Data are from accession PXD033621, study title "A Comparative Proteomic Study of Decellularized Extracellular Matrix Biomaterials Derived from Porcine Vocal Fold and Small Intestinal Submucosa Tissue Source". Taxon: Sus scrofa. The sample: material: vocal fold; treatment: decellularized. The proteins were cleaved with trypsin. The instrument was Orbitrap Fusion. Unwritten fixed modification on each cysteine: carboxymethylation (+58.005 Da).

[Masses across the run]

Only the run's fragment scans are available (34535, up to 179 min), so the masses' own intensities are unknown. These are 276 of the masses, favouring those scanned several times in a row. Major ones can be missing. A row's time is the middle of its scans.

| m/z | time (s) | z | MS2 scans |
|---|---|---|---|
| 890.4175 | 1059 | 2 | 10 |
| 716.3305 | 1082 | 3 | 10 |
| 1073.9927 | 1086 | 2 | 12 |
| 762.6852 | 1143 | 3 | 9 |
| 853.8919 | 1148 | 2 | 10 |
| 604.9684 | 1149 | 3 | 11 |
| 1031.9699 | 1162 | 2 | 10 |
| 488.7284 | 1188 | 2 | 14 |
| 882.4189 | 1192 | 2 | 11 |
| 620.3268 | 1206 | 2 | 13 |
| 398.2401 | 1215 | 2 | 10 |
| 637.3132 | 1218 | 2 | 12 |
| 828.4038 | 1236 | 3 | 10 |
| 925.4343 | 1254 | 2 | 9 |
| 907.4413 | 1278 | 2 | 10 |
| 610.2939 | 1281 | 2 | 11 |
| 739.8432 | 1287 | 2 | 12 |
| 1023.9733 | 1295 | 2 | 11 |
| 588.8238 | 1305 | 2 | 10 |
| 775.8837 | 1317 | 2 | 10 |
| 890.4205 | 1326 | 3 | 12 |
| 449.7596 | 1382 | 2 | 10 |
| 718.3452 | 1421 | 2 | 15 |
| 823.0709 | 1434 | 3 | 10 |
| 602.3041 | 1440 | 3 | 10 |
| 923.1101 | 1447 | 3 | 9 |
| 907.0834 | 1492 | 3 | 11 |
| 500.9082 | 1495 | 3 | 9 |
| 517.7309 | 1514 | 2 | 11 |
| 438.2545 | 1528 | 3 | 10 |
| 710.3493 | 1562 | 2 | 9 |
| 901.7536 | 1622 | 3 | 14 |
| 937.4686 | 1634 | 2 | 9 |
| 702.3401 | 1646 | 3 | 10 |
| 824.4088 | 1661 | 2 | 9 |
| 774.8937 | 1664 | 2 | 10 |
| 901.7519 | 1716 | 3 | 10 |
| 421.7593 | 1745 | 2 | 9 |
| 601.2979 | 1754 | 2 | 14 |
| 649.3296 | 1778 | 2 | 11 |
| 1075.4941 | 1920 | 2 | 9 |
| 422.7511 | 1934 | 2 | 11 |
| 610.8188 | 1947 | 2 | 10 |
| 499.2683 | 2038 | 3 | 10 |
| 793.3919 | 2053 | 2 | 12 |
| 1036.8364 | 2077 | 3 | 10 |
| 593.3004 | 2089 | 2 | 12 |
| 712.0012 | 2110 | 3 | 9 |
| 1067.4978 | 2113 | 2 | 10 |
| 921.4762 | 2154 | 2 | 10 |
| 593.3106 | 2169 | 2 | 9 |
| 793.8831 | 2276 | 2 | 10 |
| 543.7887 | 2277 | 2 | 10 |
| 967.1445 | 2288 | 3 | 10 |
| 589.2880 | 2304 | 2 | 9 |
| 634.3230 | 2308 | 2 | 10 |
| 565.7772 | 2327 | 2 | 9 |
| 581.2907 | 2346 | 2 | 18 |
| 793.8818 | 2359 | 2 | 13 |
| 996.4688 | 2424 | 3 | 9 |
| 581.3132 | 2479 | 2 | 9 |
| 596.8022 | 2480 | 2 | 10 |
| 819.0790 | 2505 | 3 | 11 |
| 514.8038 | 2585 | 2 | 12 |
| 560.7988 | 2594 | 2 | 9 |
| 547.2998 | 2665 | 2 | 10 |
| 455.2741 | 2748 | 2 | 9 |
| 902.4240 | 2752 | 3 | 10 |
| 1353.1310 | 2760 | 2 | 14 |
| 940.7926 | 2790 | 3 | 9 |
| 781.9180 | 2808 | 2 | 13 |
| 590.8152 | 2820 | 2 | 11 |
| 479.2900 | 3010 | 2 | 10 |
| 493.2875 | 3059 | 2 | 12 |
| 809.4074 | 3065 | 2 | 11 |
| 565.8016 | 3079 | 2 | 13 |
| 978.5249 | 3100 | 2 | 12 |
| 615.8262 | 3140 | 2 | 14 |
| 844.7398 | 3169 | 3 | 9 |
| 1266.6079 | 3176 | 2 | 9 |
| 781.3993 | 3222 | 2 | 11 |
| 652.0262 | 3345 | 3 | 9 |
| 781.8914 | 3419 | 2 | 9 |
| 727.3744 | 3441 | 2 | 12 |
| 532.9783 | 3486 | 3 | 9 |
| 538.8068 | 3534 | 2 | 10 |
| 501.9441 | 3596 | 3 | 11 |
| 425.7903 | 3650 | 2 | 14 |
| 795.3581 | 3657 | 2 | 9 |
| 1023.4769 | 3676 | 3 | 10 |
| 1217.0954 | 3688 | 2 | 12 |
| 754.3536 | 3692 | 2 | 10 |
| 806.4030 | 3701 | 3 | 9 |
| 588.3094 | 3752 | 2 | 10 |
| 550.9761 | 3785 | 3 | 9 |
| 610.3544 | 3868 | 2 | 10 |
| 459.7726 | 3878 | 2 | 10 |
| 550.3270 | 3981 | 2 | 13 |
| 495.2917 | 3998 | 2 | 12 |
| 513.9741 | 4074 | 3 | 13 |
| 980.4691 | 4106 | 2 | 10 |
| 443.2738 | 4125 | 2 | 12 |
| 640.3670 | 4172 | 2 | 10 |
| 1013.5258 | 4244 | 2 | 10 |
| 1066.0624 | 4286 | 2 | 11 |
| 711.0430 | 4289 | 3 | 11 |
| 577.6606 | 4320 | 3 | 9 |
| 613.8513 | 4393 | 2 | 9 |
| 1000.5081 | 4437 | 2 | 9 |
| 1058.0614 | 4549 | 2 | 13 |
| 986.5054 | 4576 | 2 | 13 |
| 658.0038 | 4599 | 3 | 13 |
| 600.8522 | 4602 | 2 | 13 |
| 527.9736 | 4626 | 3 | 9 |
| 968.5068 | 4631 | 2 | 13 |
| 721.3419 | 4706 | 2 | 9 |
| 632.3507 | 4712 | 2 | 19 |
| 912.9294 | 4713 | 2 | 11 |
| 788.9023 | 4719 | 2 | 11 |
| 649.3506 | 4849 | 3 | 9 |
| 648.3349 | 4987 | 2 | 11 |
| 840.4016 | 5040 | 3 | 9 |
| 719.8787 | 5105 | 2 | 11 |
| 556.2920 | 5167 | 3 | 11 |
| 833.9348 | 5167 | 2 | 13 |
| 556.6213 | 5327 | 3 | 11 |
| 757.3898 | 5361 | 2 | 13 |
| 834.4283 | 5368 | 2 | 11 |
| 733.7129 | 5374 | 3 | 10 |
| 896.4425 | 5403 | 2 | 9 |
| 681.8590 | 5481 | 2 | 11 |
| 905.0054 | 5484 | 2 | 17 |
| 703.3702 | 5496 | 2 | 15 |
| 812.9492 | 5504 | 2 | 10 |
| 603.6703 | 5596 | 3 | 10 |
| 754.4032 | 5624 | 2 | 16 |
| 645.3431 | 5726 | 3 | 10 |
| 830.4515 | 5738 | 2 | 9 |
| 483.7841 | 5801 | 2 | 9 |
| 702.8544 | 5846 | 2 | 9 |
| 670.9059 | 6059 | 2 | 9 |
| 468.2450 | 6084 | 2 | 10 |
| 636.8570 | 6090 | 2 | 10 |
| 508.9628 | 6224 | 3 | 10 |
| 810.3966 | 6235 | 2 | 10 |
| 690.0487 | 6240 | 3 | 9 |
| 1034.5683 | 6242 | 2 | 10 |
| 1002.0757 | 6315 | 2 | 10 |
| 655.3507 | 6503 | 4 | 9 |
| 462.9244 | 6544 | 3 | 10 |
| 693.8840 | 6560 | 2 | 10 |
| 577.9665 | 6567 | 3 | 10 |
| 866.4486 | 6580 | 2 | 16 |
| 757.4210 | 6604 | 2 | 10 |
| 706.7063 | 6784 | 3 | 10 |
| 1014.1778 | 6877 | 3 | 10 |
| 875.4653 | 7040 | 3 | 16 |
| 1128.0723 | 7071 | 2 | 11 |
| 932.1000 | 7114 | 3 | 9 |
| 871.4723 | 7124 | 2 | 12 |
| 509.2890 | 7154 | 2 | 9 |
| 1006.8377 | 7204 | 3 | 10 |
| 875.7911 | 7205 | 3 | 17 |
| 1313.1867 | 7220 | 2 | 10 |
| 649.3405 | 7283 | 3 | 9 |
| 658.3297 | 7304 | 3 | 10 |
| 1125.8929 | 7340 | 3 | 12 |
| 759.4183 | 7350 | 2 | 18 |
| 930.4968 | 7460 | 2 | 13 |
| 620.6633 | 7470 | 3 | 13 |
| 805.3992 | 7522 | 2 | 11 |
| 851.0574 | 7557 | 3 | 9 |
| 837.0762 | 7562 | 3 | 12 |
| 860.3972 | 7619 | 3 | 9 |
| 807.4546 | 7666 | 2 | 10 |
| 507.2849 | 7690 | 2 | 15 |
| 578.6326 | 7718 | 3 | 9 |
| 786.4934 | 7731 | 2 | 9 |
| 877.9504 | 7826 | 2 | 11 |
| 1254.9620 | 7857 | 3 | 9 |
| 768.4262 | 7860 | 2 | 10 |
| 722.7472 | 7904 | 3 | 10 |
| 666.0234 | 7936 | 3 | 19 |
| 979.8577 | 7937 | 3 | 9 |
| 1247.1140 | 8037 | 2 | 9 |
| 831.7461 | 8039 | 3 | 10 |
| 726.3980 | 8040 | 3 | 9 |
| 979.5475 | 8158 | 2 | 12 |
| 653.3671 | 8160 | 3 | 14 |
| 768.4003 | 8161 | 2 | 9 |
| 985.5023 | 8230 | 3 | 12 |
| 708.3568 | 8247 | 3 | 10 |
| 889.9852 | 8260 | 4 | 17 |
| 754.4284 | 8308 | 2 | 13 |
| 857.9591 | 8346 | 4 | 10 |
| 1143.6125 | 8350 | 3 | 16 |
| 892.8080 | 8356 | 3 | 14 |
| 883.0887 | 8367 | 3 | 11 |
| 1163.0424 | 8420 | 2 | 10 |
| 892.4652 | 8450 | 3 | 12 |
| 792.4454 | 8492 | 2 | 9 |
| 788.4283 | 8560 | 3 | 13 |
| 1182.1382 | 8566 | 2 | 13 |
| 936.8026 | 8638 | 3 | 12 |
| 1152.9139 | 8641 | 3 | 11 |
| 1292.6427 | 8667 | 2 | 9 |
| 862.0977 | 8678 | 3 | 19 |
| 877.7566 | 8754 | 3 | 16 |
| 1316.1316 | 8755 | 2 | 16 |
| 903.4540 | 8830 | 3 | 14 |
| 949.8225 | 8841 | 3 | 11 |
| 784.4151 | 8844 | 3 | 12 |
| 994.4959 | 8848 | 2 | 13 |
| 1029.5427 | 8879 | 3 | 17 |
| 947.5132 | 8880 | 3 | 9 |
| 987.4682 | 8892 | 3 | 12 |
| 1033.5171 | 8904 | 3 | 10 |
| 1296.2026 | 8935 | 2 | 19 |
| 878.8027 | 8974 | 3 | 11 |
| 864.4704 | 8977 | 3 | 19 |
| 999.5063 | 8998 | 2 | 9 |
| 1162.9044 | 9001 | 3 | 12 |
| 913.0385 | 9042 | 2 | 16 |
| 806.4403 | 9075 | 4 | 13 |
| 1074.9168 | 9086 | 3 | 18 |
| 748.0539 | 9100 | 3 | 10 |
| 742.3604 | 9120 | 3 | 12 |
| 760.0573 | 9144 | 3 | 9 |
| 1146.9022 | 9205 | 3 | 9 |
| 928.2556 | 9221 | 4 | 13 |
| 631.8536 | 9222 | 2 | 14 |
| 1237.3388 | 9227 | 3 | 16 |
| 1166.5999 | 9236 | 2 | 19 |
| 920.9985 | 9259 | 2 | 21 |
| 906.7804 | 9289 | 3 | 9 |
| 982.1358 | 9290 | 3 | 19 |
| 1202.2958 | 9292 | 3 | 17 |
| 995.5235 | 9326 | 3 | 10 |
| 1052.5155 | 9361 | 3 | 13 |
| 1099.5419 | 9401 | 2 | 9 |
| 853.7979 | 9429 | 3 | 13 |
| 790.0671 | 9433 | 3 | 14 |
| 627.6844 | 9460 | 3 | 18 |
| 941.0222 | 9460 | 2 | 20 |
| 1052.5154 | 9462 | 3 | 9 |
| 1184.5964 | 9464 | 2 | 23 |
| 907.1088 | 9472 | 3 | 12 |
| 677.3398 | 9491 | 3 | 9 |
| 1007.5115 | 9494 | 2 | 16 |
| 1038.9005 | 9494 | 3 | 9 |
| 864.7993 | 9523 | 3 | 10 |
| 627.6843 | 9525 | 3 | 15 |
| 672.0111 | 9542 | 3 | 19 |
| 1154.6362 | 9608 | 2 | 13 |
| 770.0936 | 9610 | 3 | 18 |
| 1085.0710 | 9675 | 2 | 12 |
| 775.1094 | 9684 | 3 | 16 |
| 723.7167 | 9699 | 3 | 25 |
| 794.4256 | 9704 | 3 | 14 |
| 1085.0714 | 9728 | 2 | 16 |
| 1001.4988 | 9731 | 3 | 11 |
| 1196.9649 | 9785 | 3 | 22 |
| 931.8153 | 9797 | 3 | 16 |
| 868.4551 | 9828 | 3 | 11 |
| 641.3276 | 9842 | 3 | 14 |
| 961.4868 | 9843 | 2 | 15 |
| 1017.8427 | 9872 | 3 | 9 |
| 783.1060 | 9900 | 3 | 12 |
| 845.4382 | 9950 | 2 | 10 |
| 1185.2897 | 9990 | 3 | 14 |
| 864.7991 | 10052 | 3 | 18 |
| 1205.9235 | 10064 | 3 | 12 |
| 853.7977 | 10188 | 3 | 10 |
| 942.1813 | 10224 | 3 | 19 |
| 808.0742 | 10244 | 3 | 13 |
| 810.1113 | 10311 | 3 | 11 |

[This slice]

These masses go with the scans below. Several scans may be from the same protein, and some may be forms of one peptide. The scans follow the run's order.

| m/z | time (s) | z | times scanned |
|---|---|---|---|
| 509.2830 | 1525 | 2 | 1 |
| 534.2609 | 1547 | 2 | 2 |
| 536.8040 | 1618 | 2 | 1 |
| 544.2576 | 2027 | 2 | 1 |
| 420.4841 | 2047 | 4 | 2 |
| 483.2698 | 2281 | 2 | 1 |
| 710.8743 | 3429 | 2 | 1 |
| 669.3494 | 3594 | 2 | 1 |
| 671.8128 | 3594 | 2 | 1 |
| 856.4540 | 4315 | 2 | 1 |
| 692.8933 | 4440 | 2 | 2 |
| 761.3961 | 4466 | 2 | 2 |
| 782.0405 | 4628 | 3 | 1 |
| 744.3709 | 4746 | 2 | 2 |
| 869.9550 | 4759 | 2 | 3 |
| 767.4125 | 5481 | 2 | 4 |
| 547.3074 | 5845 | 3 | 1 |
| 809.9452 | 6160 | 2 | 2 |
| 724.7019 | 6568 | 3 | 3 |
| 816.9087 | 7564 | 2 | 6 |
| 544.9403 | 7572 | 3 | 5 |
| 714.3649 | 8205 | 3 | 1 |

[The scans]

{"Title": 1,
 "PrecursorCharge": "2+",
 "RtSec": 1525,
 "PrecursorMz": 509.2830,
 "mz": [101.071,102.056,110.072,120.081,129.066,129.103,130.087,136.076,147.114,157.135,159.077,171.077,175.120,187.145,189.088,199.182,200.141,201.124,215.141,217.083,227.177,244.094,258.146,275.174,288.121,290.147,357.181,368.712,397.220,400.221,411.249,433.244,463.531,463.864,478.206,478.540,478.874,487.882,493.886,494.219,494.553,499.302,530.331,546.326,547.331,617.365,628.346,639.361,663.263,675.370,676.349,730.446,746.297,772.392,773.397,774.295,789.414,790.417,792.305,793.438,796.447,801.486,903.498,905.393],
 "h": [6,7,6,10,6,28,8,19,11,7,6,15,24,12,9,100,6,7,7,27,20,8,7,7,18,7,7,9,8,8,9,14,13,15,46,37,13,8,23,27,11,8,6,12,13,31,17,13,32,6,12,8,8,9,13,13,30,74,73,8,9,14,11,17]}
Identified fragments: 147.114 is y1 +K, 530.331 is y5, 617.365 is y6 +S, 730.446 is y7 +I, 801.486 is y8 +A, 217.083 is b2 +TD, 288.121 is b3 +A, 129.103 is y1-H2O, 130.087 is y1-NH3, 200.141 is y2-H2O, 201.124 is y2-NH3, 400.221 is y4-NH3, 189.088 is a2, 101.071 is imm. Q
Rank 1: TDAISIQAAK
Assignment confidence: 90%
From: Nebulin isoform 3 (A0A481BBQ7)

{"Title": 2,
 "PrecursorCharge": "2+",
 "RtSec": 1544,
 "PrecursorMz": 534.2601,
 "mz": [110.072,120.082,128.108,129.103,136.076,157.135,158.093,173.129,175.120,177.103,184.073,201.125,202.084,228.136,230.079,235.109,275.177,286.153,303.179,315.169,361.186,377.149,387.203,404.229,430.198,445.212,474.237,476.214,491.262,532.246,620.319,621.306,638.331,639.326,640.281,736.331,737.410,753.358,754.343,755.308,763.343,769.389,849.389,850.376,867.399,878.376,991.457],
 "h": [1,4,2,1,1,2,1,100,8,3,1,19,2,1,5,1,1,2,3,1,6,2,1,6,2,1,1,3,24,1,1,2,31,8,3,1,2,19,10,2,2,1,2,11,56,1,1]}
Identified fragments: 175.120 is y1 +R, 303.179 is y2 +Q, 404.229 is y3 +T, 491.262 is y4 +S, 638.331 is y5 +F, 753.358 is y6 +D, 867.399 is y7 +N, 201.125 is b2 +SL, 315.169 is b3 +N, 430.198 is b4 +D, 158.093 is y1-NH3, 286.153 is y2-NH3, 387.203 is y3-NH3, 474.237 is y4-NH3, 620.319 is y5-H2O, 621.306 is y5-NH3, 736.331 is y6-NH3, 849.389 is y7-H2O, 850.376 is y7-NH3, 173.129 is a2, 202.084 is internal ND-CO, 228.136 is internal LN, 230.079 is internal ND, 235.109 is internal FS, 377.149 is internal NDF, 120.082 is imm. F
Rank 1: SLNDFSTQR
Assignment confidence: 99%
From: Myosin-6 (LOC100736765, A0A8D1DYI9)

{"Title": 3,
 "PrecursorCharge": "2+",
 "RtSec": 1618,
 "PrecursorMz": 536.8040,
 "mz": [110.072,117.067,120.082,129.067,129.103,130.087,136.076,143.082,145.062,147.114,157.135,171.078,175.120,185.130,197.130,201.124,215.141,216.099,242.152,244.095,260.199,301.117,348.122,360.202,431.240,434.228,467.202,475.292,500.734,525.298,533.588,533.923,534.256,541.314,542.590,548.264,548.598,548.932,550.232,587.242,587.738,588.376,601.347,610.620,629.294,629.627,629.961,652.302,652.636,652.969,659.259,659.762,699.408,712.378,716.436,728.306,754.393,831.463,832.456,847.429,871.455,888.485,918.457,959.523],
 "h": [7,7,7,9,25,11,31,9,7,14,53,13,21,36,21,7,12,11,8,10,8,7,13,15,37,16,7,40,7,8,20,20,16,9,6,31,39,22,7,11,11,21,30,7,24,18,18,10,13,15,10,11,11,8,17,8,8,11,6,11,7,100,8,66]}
Identified fragments: 147.114 is y1 +K, 260.199 is y2 +I, 475.292 is y4 +SQ, 588.376 is y5 +I, 716.436 is y6 +Q, 831.463 is y7 +D, 888.485 is y8 +G, 959.523 is y9 +A, 185.130 is b2 +IA, 242.152 is b3 +G, 129.103 is y1-H2O, 130.087 is y1-NH3, 699.408 is y6-NH3, 871.455 is y8-NH3, 157.135 is a2, 244.095 is internal AGD, 301.117 is internal GDQ
Rank 1: IAGDQISQIK
Assignment confidence: 99%
From: Nebulin isoform 3 (A0A481BBQ7)

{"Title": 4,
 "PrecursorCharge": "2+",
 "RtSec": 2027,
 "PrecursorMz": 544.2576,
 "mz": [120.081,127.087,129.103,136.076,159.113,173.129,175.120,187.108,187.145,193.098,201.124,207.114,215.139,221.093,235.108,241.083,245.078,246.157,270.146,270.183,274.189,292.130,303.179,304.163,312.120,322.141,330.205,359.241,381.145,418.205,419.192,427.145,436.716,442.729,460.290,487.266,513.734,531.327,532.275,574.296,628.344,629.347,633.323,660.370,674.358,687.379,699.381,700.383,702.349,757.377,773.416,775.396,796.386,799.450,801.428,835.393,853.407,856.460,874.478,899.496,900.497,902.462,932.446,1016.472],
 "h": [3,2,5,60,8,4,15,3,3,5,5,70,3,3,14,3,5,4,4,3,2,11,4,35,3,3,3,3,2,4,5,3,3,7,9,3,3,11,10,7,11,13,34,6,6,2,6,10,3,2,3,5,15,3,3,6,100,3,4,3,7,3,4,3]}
Identified fragments: 175.120 is y1 +R, 304.163 is y2 +E, 419.192 is y3 +D, 532.275 is y4 +L, 633.323 is y5 +T, 796.386 is y6 +Y, 853.407 is y7 +G, 1016.472 is y8 +Y, 235.108 is b2 +AY, 292.130 is b3 +G, 835.393 is y7-H2O, 418.205 is y7-H2O 2+, 207.114 is a2, 187.145 is internal TL-CO, 193.098 is internal YG-CO, 215.139 is internal TL, 221.093 is internal YG, 245.078 is internal DE, 322.141 is internal GYT, 136.076 is imm. Y
Rank 1: AYGYTLDER
Assignment confidence: 99%
From: Nebulin isoform 3 (A0A481BBQ7)

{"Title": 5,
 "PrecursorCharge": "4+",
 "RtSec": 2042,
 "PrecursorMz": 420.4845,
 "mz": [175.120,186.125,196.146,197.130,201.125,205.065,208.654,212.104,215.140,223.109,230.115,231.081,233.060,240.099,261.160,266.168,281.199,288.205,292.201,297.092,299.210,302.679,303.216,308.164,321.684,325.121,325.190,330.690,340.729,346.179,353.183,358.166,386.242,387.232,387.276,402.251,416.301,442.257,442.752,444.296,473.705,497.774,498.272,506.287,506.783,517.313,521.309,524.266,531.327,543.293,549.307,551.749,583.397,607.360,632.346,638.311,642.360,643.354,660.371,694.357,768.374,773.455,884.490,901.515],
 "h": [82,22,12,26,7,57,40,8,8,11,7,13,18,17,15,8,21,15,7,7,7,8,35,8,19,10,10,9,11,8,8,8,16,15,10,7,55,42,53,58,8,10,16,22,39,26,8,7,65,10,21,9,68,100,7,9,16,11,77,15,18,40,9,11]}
Identified fragments: 175.120 is y1 +R, 303.216 is y2 +K, 416.301 is y3 +L, 208.654 is y3 2+, 531.327 is y4 +D, 266.168 is y4 2+, 660.371 is y5 +E, 330.690 is y5 2+, 773.455 is y6 +L, 387.232 is y6 2+, 901.515 is y7 +Q, 186.125 is b2 +GK, 299.210 is b3 +L, 386.242 is b4 +S, 549.307 is b5 +Y, 642.360 is y5-H2O, 321.684 is y5-H2O 2+, 884.490 is y7-NH3, 442.257 is y7-H2O 2+, 442.752 is y7-NH3 2+, 506.287 is y8-H2O 2+, 506.783 is y8-NH3 2+, 281.199 is b3-H2O, 632.346 is b6-H2O, 521.309 is a5, 201.125 is internal LS, 212.104 is internal TQ-H2O, 230.115 is internal TQ, 358.166 is internal LED
Rank 1: GKLSYTQQLEDLKR
Assignment confidence: 99%
From: Myosin-6 (LOC100736765, A0A8D1DYI9)

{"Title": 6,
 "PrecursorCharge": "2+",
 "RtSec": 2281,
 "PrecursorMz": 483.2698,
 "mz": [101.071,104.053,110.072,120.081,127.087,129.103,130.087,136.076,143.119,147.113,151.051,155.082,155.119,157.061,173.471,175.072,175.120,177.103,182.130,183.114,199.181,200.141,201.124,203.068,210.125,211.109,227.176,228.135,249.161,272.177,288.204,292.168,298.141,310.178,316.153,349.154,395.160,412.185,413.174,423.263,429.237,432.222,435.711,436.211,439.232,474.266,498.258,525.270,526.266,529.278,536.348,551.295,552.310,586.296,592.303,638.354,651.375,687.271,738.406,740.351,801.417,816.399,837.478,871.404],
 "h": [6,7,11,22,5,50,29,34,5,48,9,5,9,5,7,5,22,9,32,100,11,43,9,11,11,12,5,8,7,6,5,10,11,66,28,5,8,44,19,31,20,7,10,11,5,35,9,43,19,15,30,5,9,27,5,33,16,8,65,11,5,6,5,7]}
Identified fragments: 147.113 is y1 +K, 310.178 is y2 +Y, 423.263 is y3 +L, 536.348 is y4 +I, 651.375 is y5 +D, 738.406 is y6 +S, 837.478 is y7 +V, 228.135 is b2 +QV, 129.103 is y1-H2O, 130.087 is y1-NH3, 292.168 is y2-H2O, 210.125 is b2-H2O, 211.109 is b2-NH3, 298.141 is b3-NH3, 412.185 is b4-H2O, 525.270 is b5-H2O, 638.354 is b6-H2O, 801.417 is b7-H2O, 101.071 is a1, 200.141 is a2, 474.266 is precursor-H2O 2+, 175.072 is internal SD-CO, 199.181 is internal IL-CO, 203.068 is internal SD, 227.176 is internal IL, 316.153 is internal SDI, 429.237 is internal SDIL, 136.076 is imm. Y
Rank 1: QVSDILYK
Assignment confidence: 99%
From: Nebulin isoform 3 (A0A481BBQ7)

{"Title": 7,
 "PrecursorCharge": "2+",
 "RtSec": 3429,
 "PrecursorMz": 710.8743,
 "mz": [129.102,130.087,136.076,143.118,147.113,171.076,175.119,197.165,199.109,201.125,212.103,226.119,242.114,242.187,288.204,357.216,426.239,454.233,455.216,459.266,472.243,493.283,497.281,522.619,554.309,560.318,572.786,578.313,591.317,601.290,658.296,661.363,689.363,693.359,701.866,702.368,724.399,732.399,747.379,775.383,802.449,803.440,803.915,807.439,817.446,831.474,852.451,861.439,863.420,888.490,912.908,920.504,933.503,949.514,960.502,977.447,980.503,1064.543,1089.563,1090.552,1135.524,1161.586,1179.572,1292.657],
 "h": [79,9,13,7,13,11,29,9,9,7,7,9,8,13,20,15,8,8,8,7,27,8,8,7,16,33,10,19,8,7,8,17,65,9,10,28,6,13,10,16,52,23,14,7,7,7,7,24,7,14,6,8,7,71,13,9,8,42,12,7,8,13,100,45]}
Identified fragments: 175.119 is y1 +R, 288.204 is y2 +I, 459.266 is y4 +GN, 560.318 is y5 +T, 689.363 is y6 +E, 802.449 is y7 +I, 949.514 is y8 +F, 1064.543 is y9 +D, 1179.572 is y10 +D, 1292.657 is y11 +L, 242.187 is b2 +KL, 357.216 is b3 +D, 472.243 is b4 +D, 732.399 is b6 +FI, 861.439 is b7 +E, 454.233 is b4-H2O, 455.216 is b4-NH3, 701.866 is precursor-H2O 2+, 702.368 is precursor-NH3 2+
Rank 1: KLDDFIETGNIR
Assignment confidence: 99%
From: Scavenger receptor class B member 2 (SCARB2, A0A8D0VGB3)

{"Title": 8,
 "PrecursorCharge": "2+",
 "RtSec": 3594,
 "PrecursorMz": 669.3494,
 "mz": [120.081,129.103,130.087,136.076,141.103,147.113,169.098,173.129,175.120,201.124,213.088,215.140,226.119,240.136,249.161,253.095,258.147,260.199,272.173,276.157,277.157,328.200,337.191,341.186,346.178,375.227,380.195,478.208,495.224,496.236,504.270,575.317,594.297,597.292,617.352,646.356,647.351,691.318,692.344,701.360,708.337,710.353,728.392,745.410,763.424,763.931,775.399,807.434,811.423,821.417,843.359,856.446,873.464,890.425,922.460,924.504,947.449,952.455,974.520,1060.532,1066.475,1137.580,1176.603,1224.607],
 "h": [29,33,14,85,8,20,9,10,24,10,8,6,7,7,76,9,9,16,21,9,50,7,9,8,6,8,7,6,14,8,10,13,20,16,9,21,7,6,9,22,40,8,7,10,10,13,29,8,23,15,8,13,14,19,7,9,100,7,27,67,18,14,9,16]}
Identified fragments: 147.113 is y1 +K, 260.199 is y2 +L, 375.227 is y3 +D, 504.270 is y4 +E, 617.352 is y5 +L, 745.410 is y6 +Q, 873.464 is y7 +Q, 974.520 is y8 +T, 1137.580 is y9 +Y, 1224.607 is y10 +S, 201.124 is b2 +LS, 129.103 is y1-H2O, 130.087 is y1-NH3, 728.392 is y6-NH3, 856.446 is y7-NH3, 346.178 is b3-H2O, 173.129 is a2, 136.076 is imm. Y
Rank 1: LSYTQQLEDLK
Assignment confidence: 99%
From: Myosin-6 (LOC100736765, A0A8D1DYI9)

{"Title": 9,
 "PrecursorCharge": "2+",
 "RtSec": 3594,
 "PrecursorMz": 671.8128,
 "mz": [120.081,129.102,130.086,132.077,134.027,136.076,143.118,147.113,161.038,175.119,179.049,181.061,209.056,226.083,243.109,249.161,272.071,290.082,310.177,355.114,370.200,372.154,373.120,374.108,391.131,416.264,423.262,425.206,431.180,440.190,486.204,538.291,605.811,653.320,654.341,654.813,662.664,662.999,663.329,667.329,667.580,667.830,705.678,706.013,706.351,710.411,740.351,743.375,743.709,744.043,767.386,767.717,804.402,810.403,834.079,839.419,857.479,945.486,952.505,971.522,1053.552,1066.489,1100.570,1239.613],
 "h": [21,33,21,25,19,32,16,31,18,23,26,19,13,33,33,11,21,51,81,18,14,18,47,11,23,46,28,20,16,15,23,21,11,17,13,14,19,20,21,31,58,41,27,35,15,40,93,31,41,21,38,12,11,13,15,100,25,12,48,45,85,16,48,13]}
Identified fragments: 147.113 is y1 +K, 310.177 is y2 +Y, 425.206 is y3 +D, 538.291 is y4 +I, 653.320 is y5 +D, 740.351 is y6 +S, 839.419 is y7 +V, 952.505 is y8 +L, 1053.552 is y9 +T, 290.082 is b2 +CQ, 391.131 is b3 +T, 129.102 is y1-H2O, 130.086 is y1-NH3, 272.071 is b2-H2O, 373.120 is b3-H2O, 374.108 is b3-NH3, 486.204 is b4-H2O, 134.027 is a1, 431.180 is internal SDID, 136.076 is imm. Y
Rank 1: CQTLVSDIDYK
Assignment confidence: 99%
From: a variant or close relative of Nebulin isoform 3 (A0A481BBQ7)

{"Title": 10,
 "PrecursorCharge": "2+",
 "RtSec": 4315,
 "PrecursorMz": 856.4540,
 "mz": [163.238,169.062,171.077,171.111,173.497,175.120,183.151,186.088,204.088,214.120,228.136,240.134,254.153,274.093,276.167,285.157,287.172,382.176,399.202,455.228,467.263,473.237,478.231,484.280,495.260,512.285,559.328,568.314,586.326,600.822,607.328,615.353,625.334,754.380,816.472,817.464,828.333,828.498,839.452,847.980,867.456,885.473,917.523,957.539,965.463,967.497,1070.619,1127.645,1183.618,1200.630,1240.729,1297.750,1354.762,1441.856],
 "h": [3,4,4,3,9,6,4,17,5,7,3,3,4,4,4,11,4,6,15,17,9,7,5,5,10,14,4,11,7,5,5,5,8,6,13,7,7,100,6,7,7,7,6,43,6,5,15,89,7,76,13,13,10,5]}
Identified fragments: 816.472 is y7, 917.523 is y8 +T, 1200.630 is y11 +PAD, 600.822 is y11 2+, 186.088 is b2 +AN, 285.157 is b3 +V, 399.202 is b4 +N, 512.285 is b5 +I, 1183.618 is y11-NH3, 169.062 is b2-NH3, 382.176 is b4-NH3, 495.260 is b5-NH3
Rank 1: ANVNIPADTPLMLQSK
Assignment confidence: 90%
From: Nebulin isoform 3 (A0A481BBQ7)

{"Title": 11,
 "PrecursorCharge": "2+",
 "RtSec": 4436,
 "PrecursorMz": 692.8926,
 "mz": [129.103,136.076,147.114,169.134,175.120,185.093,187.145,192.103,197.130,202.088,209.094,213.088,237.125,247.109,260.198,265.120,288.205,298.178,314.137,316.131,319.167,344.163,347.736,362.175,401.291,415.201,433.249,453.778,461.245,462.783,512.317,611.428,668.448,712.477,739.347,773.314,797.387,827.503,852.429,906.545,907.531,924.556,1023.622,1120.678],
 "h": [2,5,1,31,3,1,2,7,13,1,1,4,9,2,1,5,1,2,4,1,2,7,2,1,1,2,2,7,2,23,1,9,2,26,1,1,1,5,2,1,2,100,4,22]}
Identified fragments: 175.120 is y1 +R, 288.205 is y2 +I, 401.291 is y3 +L, 611.428 is y5 +PI, 712.477 is y6 +T, 827.503 is y7 +D, 924.556 is y8 +P, 462.783 is y8 2+, 1023.622 is y9 +V, 512.317 is y9 2+, 1120.678 is y10 +P, 265.120 is b2 +YT, 362.175 is b3 +P, 461.245 is b4 +V, 347.736 is y6-H2O 2+, 906.545 is y8-H2O, 907.531 is y8-NH3, 453.778 is y8-H2O 2+, 247.109 is b2-H2O, 344.163 is b3-H2O, 237.125 is a2, 433.249 is a4, 169.134 is internal PV-CO, 185.093 is internal PD-CO, 197.130 is internal PV, 213.088 is internal PD, 298.178 is internal TPV, 314.137 is internal PDT, 136.076 is imm. Y
Rank 1: YTPVPDTPILIR
Assignment confidence: 99%
From: Nebulin isoform 3 (A0A481BBQ7)

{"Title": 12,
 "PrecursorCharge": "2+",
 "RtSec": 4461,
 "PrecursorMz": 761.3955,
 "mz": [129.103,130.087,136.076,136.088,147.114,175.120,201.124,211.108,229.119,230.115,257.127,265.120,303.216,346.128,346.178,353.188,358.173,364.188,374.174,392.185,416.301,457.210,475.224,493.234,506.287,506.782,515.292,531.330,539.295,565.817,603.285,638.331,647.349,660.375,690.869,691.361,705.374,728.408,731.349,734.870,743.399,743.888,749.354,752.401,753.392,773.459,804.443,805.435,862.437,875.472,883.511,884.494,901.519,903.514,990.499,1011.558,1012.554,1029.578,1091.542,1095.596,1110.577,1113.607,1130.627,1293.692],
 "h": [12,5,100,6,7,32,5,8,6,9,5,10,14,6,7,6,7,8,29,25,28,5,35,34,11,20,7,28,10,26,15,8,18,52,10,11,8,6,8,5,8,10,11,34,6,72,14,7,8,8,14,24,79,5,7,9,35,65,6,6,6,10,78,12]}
Against scan 5, the neutral mass is about 157.13 Da lighter. Shared peaks include that scan's y1, y2, y3, y4, y5, y6 and y7. Moved by the same mass: scan 5's b5 to 392.185 (b3 here).
Identified fragments: 175.120 is y1 +R, 303.216 is y2 +K, 416.301 is y3 +L, 531.330 is y4 +D, 660.375 is y5 +E, 773.459 is y6 +L, 901.519 is y7 +Q, 1029.578 is y8 +Q, 515.292 is y8 2+, 1130.627 is y9 +T, 565.817 is y9 2+, 1293.692 is y10 +Y, 647.349 is y10 2+, 690.869 is y11 2+ +S, 229.119 is b2 +(fo)-LS, 392.185 is b3 +Y, 493.234 is b4 +T, 749.354 is b6 +QQ, 862.437 is b7 +L, 883.511 is y7-H2O, 884.494 is y7-NH3, 1011.558 is y8-H2O, 1012.554 is y8-NH3, 506.287 is y8-H2O 2+, 506.782 is y8-NH3 2+, 1113.607 is y9-NH3, 211.108 is b2-H2O, 374.174 is b3-H2O, 475.224 is b4-H2O, 603.285 is b5-H2O, 731.349 is b6-H2O, 201.124 is a2, 364.188 is a3, 752.401 is precursor-H2O 2+, 230.115 is internal TQ, 257.127 is internal QQ, 265.120 is internal YT, 358.173 is internal TQQ, 136.076 is imm. Y
Rank 1: (fo)-LSYTQQLEDLKR
Assignment confidence: 90%
From: Myosin-6 (LOC100736765, A0A8D1DYI9)

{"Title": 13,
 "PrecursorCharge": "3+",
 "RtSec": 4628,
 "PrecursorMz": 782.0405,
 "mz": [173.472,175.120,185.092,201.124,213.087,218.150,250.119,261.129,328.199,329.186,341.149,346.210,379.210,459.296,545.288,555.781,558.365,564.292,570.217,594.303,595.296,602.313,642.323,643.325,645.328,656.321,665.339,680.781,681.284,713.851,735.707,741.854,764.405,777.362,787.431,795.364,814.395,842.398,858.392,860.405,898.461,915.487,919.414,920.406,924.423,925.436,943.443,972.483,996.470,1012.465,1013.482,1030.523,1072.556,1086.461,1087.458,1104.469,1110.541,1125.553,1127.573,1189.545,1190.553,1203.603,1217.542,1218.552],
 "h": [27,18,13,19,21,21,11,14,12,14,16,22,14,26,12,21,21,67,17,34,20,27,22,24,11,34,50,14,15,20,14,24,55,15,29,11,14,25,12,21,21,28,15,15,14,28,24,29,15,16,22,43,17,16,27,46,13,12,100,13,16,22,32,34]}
Identified fragments: 218.150 is y2 +AK, 346.210 is y3 +Q, 459.296 is y4 +I, 558.365 is y5 +V, 787.431 is y7 +ND, 915.487 is y8 +Q, 1030.523 is y9 +D, 1127.573 is y10 +P, 564.292 is y10 2+, 656.321 is b5, 842.398 is b6 +W, 943.443 is b7 +T, 1104.469 is b8 +C, 1217.542 is b9 +L, 201.124 is y2-NH3, 329.186 is y3-NH3, 328.199 is y6-H2O 2+, 898.461 is y8-NH3, 1013.482 is y9-NH3, 1110.541 is y10-NH3, 555.781 is y10-NH3 2+, 925.436 is b7-H2O, 1086.461 is b8-H2O, 250.119 is a2, 1189.545 is a9, 185.092 is internal PD-CO, 213.087 is internal PD, 341.149 is internal PDQ, 379.210 is internal LHQ, 570.217 is internal PDQND, 1190.553 is a9 isotope, 1218.552 is b9 isotope
Rank 1: NYLHQWTCLPDQNDVIQAK
Assignment confidence: 99%
From: Nebulin isoform 3 (A0A481BBQ7)

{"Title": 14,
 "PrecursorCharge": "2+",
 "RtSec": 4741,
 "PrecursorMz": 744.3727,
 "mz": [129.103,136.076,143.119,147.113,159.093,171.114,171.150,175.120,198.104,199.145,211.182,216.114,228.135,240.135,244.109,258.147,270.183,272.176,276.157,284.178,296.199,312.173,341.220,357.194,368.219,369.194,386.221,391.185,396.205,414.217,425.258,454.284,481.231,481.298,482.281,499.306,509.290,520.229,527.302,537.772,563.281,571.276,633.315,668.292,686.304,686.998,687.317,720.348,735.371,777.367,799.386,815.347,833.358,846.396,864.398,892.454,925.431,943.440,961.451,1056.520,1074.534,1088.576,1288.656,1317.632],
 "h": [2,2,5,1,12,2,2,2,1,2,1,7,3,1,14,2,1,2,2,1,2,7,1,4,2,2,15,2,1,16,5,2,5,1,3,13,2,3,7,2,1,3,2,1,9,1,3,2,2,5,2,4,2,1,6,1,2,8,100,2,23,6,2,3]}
Identified fragments: 147.113 is y1 +K, 276.157 is y2 +E, 391.185 is y3 +D, 520.229 is y4 +E, 633.315 is y5 +L, 720.348 is y6 +S, 777.367 is y7 +G, 864.398 is y8 +S, 961.451 is y9 +P, 481.231 is y9 2+, 1074.534 is y10 +L, 537.772 is y10 2+, 1317.632 is y12 +GW, 171.114 is b2 +GI, 228.135 is b3 +G, 414.217 is b4 +W, 527.302 is b5 +L, 129.103 is y1-H2O, 258.147 is y2-H2O, 846.396 is y8-H2O, 943.440 is y9-H2O, 1056.520 is y10-H2O, 396.205 is b4-H2O, 509.290 is b5-H2O, 143.119 is a2, 386.221 is a4, 499.306 is a5, 735.371 is precursor-H2O 2+, 216.114 is internal GW-CO, 244.109 is internal GW, 357.194 is internal IGW, 571.276 is internal PSGSLE, 159.093 is imm. W
Rank 1: GIGWLPSGSLEDEK
Assignment confidence: 99%
From: a variant or close relative of Nebulin isoform 3 (A0A481BBQ7)

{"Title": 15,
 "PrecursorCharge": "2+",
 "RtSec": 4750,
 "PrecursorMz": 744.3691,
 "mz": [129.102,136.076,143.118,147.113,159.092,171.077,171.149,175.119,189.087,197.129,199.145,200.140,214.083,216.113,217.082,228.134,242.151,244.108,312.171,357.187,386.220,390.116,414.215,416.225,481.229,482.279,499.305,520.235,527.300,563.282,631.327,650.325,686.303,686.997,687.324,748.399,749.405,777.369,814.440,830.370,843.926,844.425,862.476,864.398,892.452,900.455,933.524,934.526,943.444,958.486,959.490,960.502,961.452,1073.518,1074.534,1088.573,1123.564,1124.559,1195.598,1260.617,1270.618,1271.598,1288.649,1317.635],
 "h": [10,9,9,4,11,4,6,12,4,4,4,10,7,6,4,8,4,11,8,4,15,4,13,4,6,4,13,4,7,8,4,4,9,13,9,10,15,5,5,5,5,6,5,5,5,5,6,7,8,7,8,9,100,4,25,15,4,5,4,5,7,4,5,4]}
Same precursor as scan 14 and at about the same time. Shared peaks include that scan's b5, y1, y7, y8, y9, y9 2+, y10 and y12.
Identified fragments: 147.113 is y1 +K, 777.369 is y7, 864.398 is y8 +S, 961.452 is y9 +P, 481.229 is y9 2+, 1074.534 is y10 +L, 1260.617 is y11 +W, 1317.635 is y12 +G, 228.134 is b3 +GIG, 414.215 is b4 +W, 527.300 is b5 +L, 129.102 is y1-H2O, 943.444 is y9-H2O, 143.118 is a2, 200.140 is a3, 386.220 is a4, 499.305 is a5, 216.113 is internal GW-CO, 244.108 is internal GW, 159.092 is imm. W
Rank 1: GIGWLPSGSLEDEK
Assignment confidence: 99%
From: a variant or close relative of Nebulin isoform 3 (A0A481BBQ7)

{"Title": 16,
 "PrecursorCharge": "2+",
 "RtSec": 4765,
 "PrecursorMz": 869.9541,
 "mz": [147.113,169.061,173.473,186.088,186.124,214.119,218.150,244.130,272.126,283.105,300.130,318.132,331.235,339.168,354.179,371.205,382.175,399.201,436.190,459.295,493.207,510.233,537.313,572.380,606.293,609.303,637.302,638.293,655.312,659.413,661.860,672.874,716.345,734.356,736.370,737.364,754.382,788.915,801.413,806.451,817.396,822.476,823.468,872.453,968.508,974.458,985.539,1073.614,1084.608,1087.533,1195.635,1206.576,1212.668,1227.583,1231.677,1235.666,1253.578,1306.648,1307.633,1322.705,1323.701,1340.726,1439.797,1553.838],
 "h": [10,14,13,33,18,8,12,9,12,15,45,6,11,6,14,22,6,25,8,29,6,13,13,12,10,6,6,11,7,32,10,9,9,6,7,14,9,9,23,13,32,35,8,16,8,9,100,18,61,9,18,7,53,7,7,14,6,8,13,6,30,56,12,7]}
Identified fragments: 147.113 is y1 +K, 218.150 is y2 +A, 331.235 is y3 +L, 459.295 is y5 +GA, 572.380 is y6 +I, 659.413 is y7 +S, 822.476 is y8 +Y, 985.539 is y9 +Y, 1084.608 is y10 +V, 1212.668 is y11 +Q, 1340.726 is y12 +Q, 1439.797 is y13 +V, 1553.838 is y14 +N, 186.088 is b2 +GQ, 300.130 is b3 +N, 399.201 is b4 +V, 655.312 is b6 +QQ, 754.382 is b7 +V, 968.508 is y9-NH3, 1195.635 is y11-NH3, 1322.705 is y12-H2O, 1323.701 is y12-NH3, 661.860 is y12-H2O 2+, 169.061 is b2-NH3, 283.105 is b3-NH3, 382.175 is b4-NH3, 510.233 is b5-NH3, 637.302 is b6-H2O, 638.293 is b6-NH3, 736.370 is b7-H2O, 737.364 is b7-NH3, 371.205 is a4, 186.124 is internal NV-CO, 214.119 is internal NV
Rank 1: GQNVQQVYYSIGALAK
Assignment confidence: 90%
From: Myosin-6 (LOC100736765, A0A8D1DYI9)

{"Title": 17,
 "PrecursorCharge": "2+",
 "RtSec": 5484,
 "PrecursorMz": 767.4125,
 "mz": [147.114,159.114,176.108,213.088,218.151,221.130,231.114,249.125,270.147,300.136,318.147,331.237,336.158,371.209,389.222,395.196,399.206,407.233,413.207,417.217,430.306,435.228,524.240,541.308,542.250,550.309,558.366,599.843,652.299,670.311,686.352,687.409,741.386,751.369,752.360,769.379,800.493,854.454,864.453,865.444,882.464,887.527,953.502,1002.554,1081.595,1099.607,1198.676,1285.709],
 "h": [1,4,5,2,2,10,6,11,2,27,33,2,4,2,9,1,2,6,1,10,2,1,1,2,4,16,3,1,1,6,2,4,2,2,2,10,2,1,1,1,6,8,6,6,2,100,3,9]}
Identified fragments: 147.114 is y1 +K, 218.151 is y2 +A, 331.237 is y3 +L, 430.306 is y4 +V, 558.366 is y5 +Q, 687.409 is y6 +E, 800.493 is y7 +L, 887.527 is y8 +S, 1002.554 is y9 +D, 1099.607 is y10 +P, 550.309 is y10 2+, 1198.676 is y11 +V, 599.843 is y11 2+, 1285.709 is y12 +S, 249.125 is b2 +FT, 336.158 is b3 +S, 435.228 is b4 +V, 1081.595 is y10-H2O, 541.308 is y10-H2O 2+, 231.114 is b2-H2O, 318.147 is b3-H2O, 417.217 is b4-H2O, 221.130 is a2, 407.233 is a4, 213.088 is internal PD, 413.207 is internal PDSL, 542.250 is internal PDSLE, 670.311 is internal PDSLEQ
Rank 1: FTSVPDSLEQVLAK
Assignment confidence: 99%
From: Nebulin isoform 3 (A0A481BBQ7)

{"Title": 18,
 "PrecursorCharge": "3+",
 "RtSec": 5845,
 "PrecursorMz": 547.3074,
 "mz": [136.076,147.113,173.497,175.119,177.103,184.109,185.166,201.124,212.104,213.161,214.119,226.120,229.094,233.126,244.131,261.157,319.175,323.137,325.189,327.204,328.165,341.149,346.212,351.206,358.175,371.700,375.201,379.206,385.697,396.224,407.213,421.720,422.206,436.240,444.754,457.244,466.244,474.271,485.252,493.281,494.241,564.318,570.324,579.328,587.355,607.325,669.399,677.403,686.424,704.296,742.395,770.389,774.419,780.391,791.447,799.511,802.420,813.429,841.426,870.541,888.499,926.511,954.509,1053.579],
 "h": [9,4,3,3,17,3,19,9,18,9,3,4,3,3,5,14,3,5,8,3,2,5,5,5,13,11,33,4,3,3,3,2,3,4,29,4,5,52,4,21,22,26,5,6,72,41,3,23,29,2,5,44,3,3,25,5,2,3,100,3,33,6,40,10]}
Identified fragments: 175.119 is y1 +R, 770.389 is y7, 385.697 is y7 2+, 841.426 is y8 +A, 954.509 is y9 +L, 136.076 is imm. Y
Rank 1: RRLYPLASSHVGQR
Assignment confidence: 80%
From: Mitochondrial inner membrane protein Mpv17 (GTF3C2, A0A8D1BHC5), if the peptide is right

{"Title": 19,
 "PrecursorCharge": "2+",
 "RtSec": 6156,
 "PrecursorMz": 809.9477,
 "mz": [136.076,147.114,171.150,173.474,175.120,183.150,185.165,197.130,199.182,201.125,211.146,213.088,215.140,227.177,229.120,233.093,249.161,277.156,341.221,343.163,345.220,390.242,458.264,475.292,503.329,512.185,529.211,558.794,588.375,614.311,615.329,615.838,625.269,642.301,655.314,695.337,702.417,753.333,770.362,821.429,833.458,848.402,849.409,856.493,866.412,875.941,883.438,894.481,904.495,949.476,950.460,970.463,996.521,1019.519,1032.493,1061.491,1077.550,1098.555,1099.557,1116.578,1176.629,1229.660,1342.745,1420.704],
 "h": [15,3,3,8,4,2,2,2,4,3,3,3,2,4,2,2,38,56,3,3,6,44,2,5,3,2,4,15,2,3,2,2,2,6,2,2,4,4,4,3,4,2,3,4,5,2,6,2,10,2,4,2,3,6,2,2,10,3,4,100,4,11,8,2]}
Identified fragments: 147.114 is y1 +K, 475.292 is y4 +QLS, 588.375 is y5 +I, 702.417 is y6 +N, 833.458 is y7 +M, 904.495 is y8 +A, 1019.519 is y9 +D, 1116.578 is y10 +P, 558.794 is y10 2+, 1229.660 is y11 +L, 615.329 is y11 2+, 1342.745 is y12 +L, 277.156 is b2 +YI, 390.242 is b3 +L, 503.329 is b4 +L, 458.264 is y4-NH3, 1098.555 is y10-H2O, 1099.557 is y10-NH3, 249.161 is a2, 183.150 is internal LP-CO, 199.182 is internal IL-CO, 201.125 is internal LS, 211.146 is internal LP, 213.088 is internal PD, 227.177 is internal IL, 529.211 is internal PDAMN, 136.076 is imm. Y
Rank 1: YILLPDAMNIQLSK
Assignment confidence: 99%
From: Nebulin isoform 3 (A0A481BBQ7)

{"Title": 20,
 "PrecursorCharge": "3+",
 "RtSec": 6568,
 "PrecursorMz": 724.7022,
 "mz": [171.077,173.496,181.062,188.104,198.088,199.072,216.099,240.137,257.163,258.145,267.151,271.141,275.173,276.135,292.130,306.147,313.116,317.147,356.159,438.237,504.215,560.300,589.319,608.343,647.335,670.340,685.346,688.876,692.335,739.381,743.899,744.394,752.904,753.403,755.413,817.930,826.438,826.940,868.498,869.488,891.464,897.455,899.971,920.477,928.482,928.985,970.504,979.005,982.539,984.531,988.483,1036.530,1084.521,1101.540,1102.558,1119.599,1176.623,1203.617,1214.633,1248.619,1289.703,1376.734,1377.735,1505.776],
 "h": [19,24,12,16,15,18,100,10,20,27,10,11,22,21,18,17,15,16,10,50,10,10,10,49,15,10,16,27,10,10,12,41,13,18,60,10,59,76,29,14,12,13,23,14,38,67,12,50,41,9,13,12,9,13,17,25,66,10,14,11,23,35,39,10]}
Identified fragments: 275.173 is y2 +QK, 438.237 is y3 +Y, 608.343 is y5 +GL, 755.413 is y6 +F, 868.498 is y7 +L, 982.539 is y8 +N, 1119.599 is y9 +H, 560.300 is y9 2+, 1176.623 is y10 +G, 1289.703 is y11 +L, 1376.734 is y12 +S, 688.876 is y12 2+, 752.904 is y13 2+ +Q, 826.438 is y14 2+ +F, 899.971 is y15 2+ +F, 928.482 is y16 2+ +G, 979.005 is y17 2+ +T, 216.099 is b2 +TN, 317.147 is b3 +T, 257.163 is y2-H2O, 258.145 is y2-NH3, 743.899 is y13-H2O 2+, 744.394 is y13-NH3 2+, 817.930 is y14-NH3 2+, 891.464 is y15-NH3 2+, 198.088 is b2-H2O, 199.072 is b2-NH3, 356.159 is b4-H2O, 504.215 is b5-NH3, 188.104 is a2, 276.135 is internal FQ, 292.130 is internal YQ, 306.147 is internal TGF, 753.403 is y13 2+ isotope, 826.940 is y14 2+ isotope, 928.985 is y16 2+ isotope, 1377.735 is y12 isotope
Rank 1: TNTGFFQSLGHNLFGLYQK
Assignment confidence: 99%
From: Fibrinogen C-terminal domain-containing protein (A0A8D1TKU1)

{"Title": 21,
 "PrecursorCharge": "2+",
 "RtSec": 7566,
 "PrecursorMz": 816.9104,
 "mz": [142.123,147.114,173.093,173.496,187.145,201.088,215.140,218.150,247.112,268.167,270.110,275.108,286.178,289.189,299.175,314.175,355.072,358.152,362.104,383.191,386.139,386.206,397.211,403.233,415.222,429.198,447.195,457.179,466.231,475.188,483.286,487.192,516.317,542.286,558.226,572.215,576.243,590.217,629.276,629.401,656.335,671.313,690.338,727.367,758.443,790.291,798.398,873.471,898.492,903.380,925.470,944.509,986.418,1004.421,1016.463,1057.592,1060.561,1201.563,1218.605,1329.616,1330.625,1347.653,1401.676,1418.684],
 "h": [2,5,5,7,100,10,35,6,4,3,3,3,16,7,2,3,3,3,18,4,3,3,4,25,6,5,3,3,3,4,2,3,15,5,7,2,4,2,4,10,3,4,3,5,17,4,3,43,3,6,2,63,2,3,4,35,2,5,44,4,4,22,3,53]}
Identified fragments: 147.114 is y1 +K, 218.150 is y2 +A, 289.189 is y3 +A, 403.233 is y4 +N, 516.317 is y5 +I, 629.401 is y6 +L, 758.443 is y7 +E, 873.471 is y8 +D, 944.509 is y9 +A, 1057.592 is y10 +L, 1218.605 is y11 +C, 1347.653 is y12 +E, 1418.684 is y13 +A, 215.140 is b2 +TI, 286.178 is b3 +A, 415.222 is b4 +E, 576.243 is b5 +C, 1004.421 is b9, 386.206 is y4-NH3, 1330.625 is y12-NH3, 1401.676 is y13-NH3, 268.167 is b3-H2O, 397.211 is b4-H2O, 558.226 is b5-H2O, 671.313 is b6-H2O, 986.418 is b9-H2O, 187.145 is a2, 173.093 is internal AE-CO, 201.088 is internal AE, 247.112 is internal CL-CO, 275.108 is internal CL, 299.175 is internal INA, 314.175 is internal IAE, 362.104 is internal AEC, 429.198 is internal LADE, 475.188 is internal IAEC
Rank 1: TIAECLADELINAAK
Assignment confidence: 99%
From: Small ribosomal subunit protein uS7 (A0A8D1I5A1)

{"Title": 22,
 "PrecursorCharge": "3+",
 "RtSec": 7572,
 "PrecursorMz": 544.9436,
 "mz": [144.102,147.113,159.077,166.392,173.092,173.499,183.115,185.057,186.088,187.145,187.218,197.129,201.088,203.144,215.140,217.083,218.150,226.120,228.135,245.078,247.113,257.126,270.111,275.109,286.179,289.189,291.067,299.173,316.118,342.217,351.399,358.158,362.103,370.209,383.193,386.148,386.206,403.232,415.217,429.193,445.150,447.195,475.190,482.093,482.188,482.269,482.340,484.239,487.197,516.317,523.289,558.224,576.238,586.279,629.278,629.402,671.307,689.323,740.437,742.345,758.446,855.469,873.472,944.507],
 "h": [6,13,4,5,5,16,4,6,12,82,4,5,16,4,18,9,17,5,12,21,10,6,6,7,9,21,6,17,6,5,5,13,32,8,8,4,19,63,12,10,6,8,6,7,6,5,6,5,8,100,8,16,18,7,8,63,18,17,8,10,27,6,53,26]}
The same neutral mass as scan 21, in a different charge state and at about the same time. The peaks in common include scan 21's y2, y3, y4, y5, y6, y7, y8 and y9.
Identified fragments: 147.113 is y1 +K, 218.150 is y2 +A, 289.189 is y3 +A, 403.232 is y4 +N, 516.317 is y5 +I, 629.402 is y6 +L, 758.446 is y7 +E, 873.472 is y8 +D, 944.507 is y9 +A, 215.140 is b2 +TI, 286.179 is b3 +A, 415.217 is b4 +E, 576.238 is b5 +C, 689.323 is b6 +L, 386.206 is y4-NH3, 740.437 is y7-H2O, 855.469 is y8-H2O, 197.129 is b2-H2O, 558.224 is b5-H2O, 671.307 is b6-H2O, 742.345 is b7-H2O, 187.145 is a2, 173.092 is internal AE-CO, 186.088 is internal NA, 201.088 is internal AE, 217.083 is internal DE-CO, 228.135 is internal IN, 245.078 is internal DE, 247.113 is internal CL-CO, 257.126 is internal NAA, 275.109 is internal CL, 291.067 is internal EC, 299.173 is internal INA, 316.118 is internal ADE, 362.103 is internal AEC, 370.209 is internal INAA, 475.190 is internal IAEC
Rank 1: TIAECLADELINAAK
Assignment confidence: 99%
From: Small ribosomal subunit protein uS7 (A0A8D1I5A1)

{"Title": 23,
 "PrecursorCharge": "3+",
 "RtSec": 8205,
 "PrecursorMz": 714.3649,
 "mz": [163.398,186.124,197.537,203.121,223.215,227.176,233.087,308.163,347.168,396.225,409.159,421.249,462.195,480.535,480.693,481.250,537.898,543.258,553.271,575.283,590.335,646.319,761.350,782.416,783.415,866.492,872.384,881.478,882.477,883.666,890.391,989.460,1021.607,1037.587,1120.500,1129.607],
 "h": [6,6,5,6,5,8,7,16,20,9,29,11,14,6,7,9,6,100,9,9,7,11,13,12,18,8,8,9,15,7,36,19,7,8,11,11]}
Identified fragments: 347.168 is y3 +GDR, 462.195 is y4 +D, 575.283 is y5 +I, 646.319 is y6 +A, 761.350 is y7 +D, 890.391 is y8 +E, 989.460 is y9 +V, 1120.500 is y10 +M, 227.176 is b2 +IL, 1021.607 is b10, 872.384 is y8-H2O, 396.225 is internal PVAQ
Rank 1: ILLQGTPVAQMVEDAIDGDR
Assignment confidence: 90%
From: Complement C3 (C3, P01025)

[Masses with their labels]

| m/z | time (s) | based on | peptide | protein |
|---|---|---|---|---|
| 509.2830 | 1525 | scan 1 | TDAISIQAAK | Nebulin isoform 3 (A0A481BBQ7) |
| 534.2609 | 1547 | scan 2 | SLNDFSTQR | Myosin-6 (A0A8D1DYI9) |
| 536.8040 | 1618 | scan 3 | IAGDQISQIK | Nebulin isoform 3 (A0A481BBQ7) |
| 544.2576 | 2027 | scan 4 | AYGYTLDER | Nebulin isoform 3 (A0A481BBQ7) |
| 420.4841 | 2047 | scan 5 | GKLSYTQQLEDLKR | Myosin-6 (A0A8D1DYI9) |
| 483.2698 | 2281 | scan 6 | QVSDILYK | Nebulin isoform 3 (A0A481BBQ7) |
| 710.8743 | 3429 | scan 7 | KLDDFIETGNIR | SCARB2 |
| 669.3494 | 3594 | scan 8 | LSYTQQLEDLK | Myosin-6 (A0A8D1DYI9) |
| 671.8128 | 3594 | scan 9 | CQTLVSDIDYK | a variant or close relative of Nebulin isoform 3 (A0A481BBQ7) |
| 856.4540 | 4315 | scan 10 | ANVNIPADTPLMLQSK | Nebulin isoform 3 (A0A481BBQ7) |
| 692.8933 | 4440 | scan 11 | YTPVPDTPILIR | Nebulin isoform 3 (A0A481BBQ7) |
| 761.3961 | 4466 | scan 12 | (fo)-LSYTQQLEDLKR | Myosin-6 (A0A8D1DYI9) |
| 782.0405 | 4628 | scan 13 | NYLHQWTCLPDQNDVIQAK | Nebulin isoform 3 (A0A481BBQ7) |
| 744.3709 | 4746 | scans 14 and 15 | GIGWLPSGSLEDEK | a variant or close relative of Nebulin isoform 3 (A0A481BBQ7) |
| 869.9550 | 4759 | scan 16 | GQNVQQVYYSIGALAK | Myosin-6 (A0A8D1DYI9) |
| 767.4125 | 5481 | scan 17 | FTSVPDSLEQVLAK | Nebulin isoform 3 (A0A481BBQ7) |
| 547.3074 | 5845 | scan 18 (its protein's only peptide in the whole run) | RRLYPLASSHVGQR (uncertain) | GTF3C2, if the peptide is right (rests on one peptide) |
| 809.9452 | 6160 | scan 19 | YILLPDAMNIQLSK | Nebulin isoform 3 (A0A481BBQ7) |
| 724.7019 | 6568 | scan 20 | TNTGFFQSLGHNLFGLYQK | Fibrinogen C-terminal domain-containing protein (A0A8D1TKU1) |
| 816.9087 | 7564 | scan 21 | TIAECLADELINAAK | Small ribosomal subunit protein uS7 (A0A8D1I5A1) |
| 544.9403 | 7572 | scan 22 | TIAECLADELINAAK | Small ribosomal subunit protein uS7 (A0A8D1I5A1) |
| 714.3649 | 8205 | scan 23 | ILLQGTPVAQMVEDAIDGDR | C3 |

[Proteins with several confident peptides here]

- Scans 1, 3, 4, 6, 9, 10, 11, 13, 14, 15, 17 and 19: 11 peptides of Nebulin isoform 3 (A0A481BBQ7) or of its close relatives.
- Scans 2, 5, 8, 12 and 16: 5 peptides of Myosin-6 (LOC100736765, A0A8D1DYI9). These scans cover residues 415-430, 1271-1279 and 1306-1319 of its 2040 residues.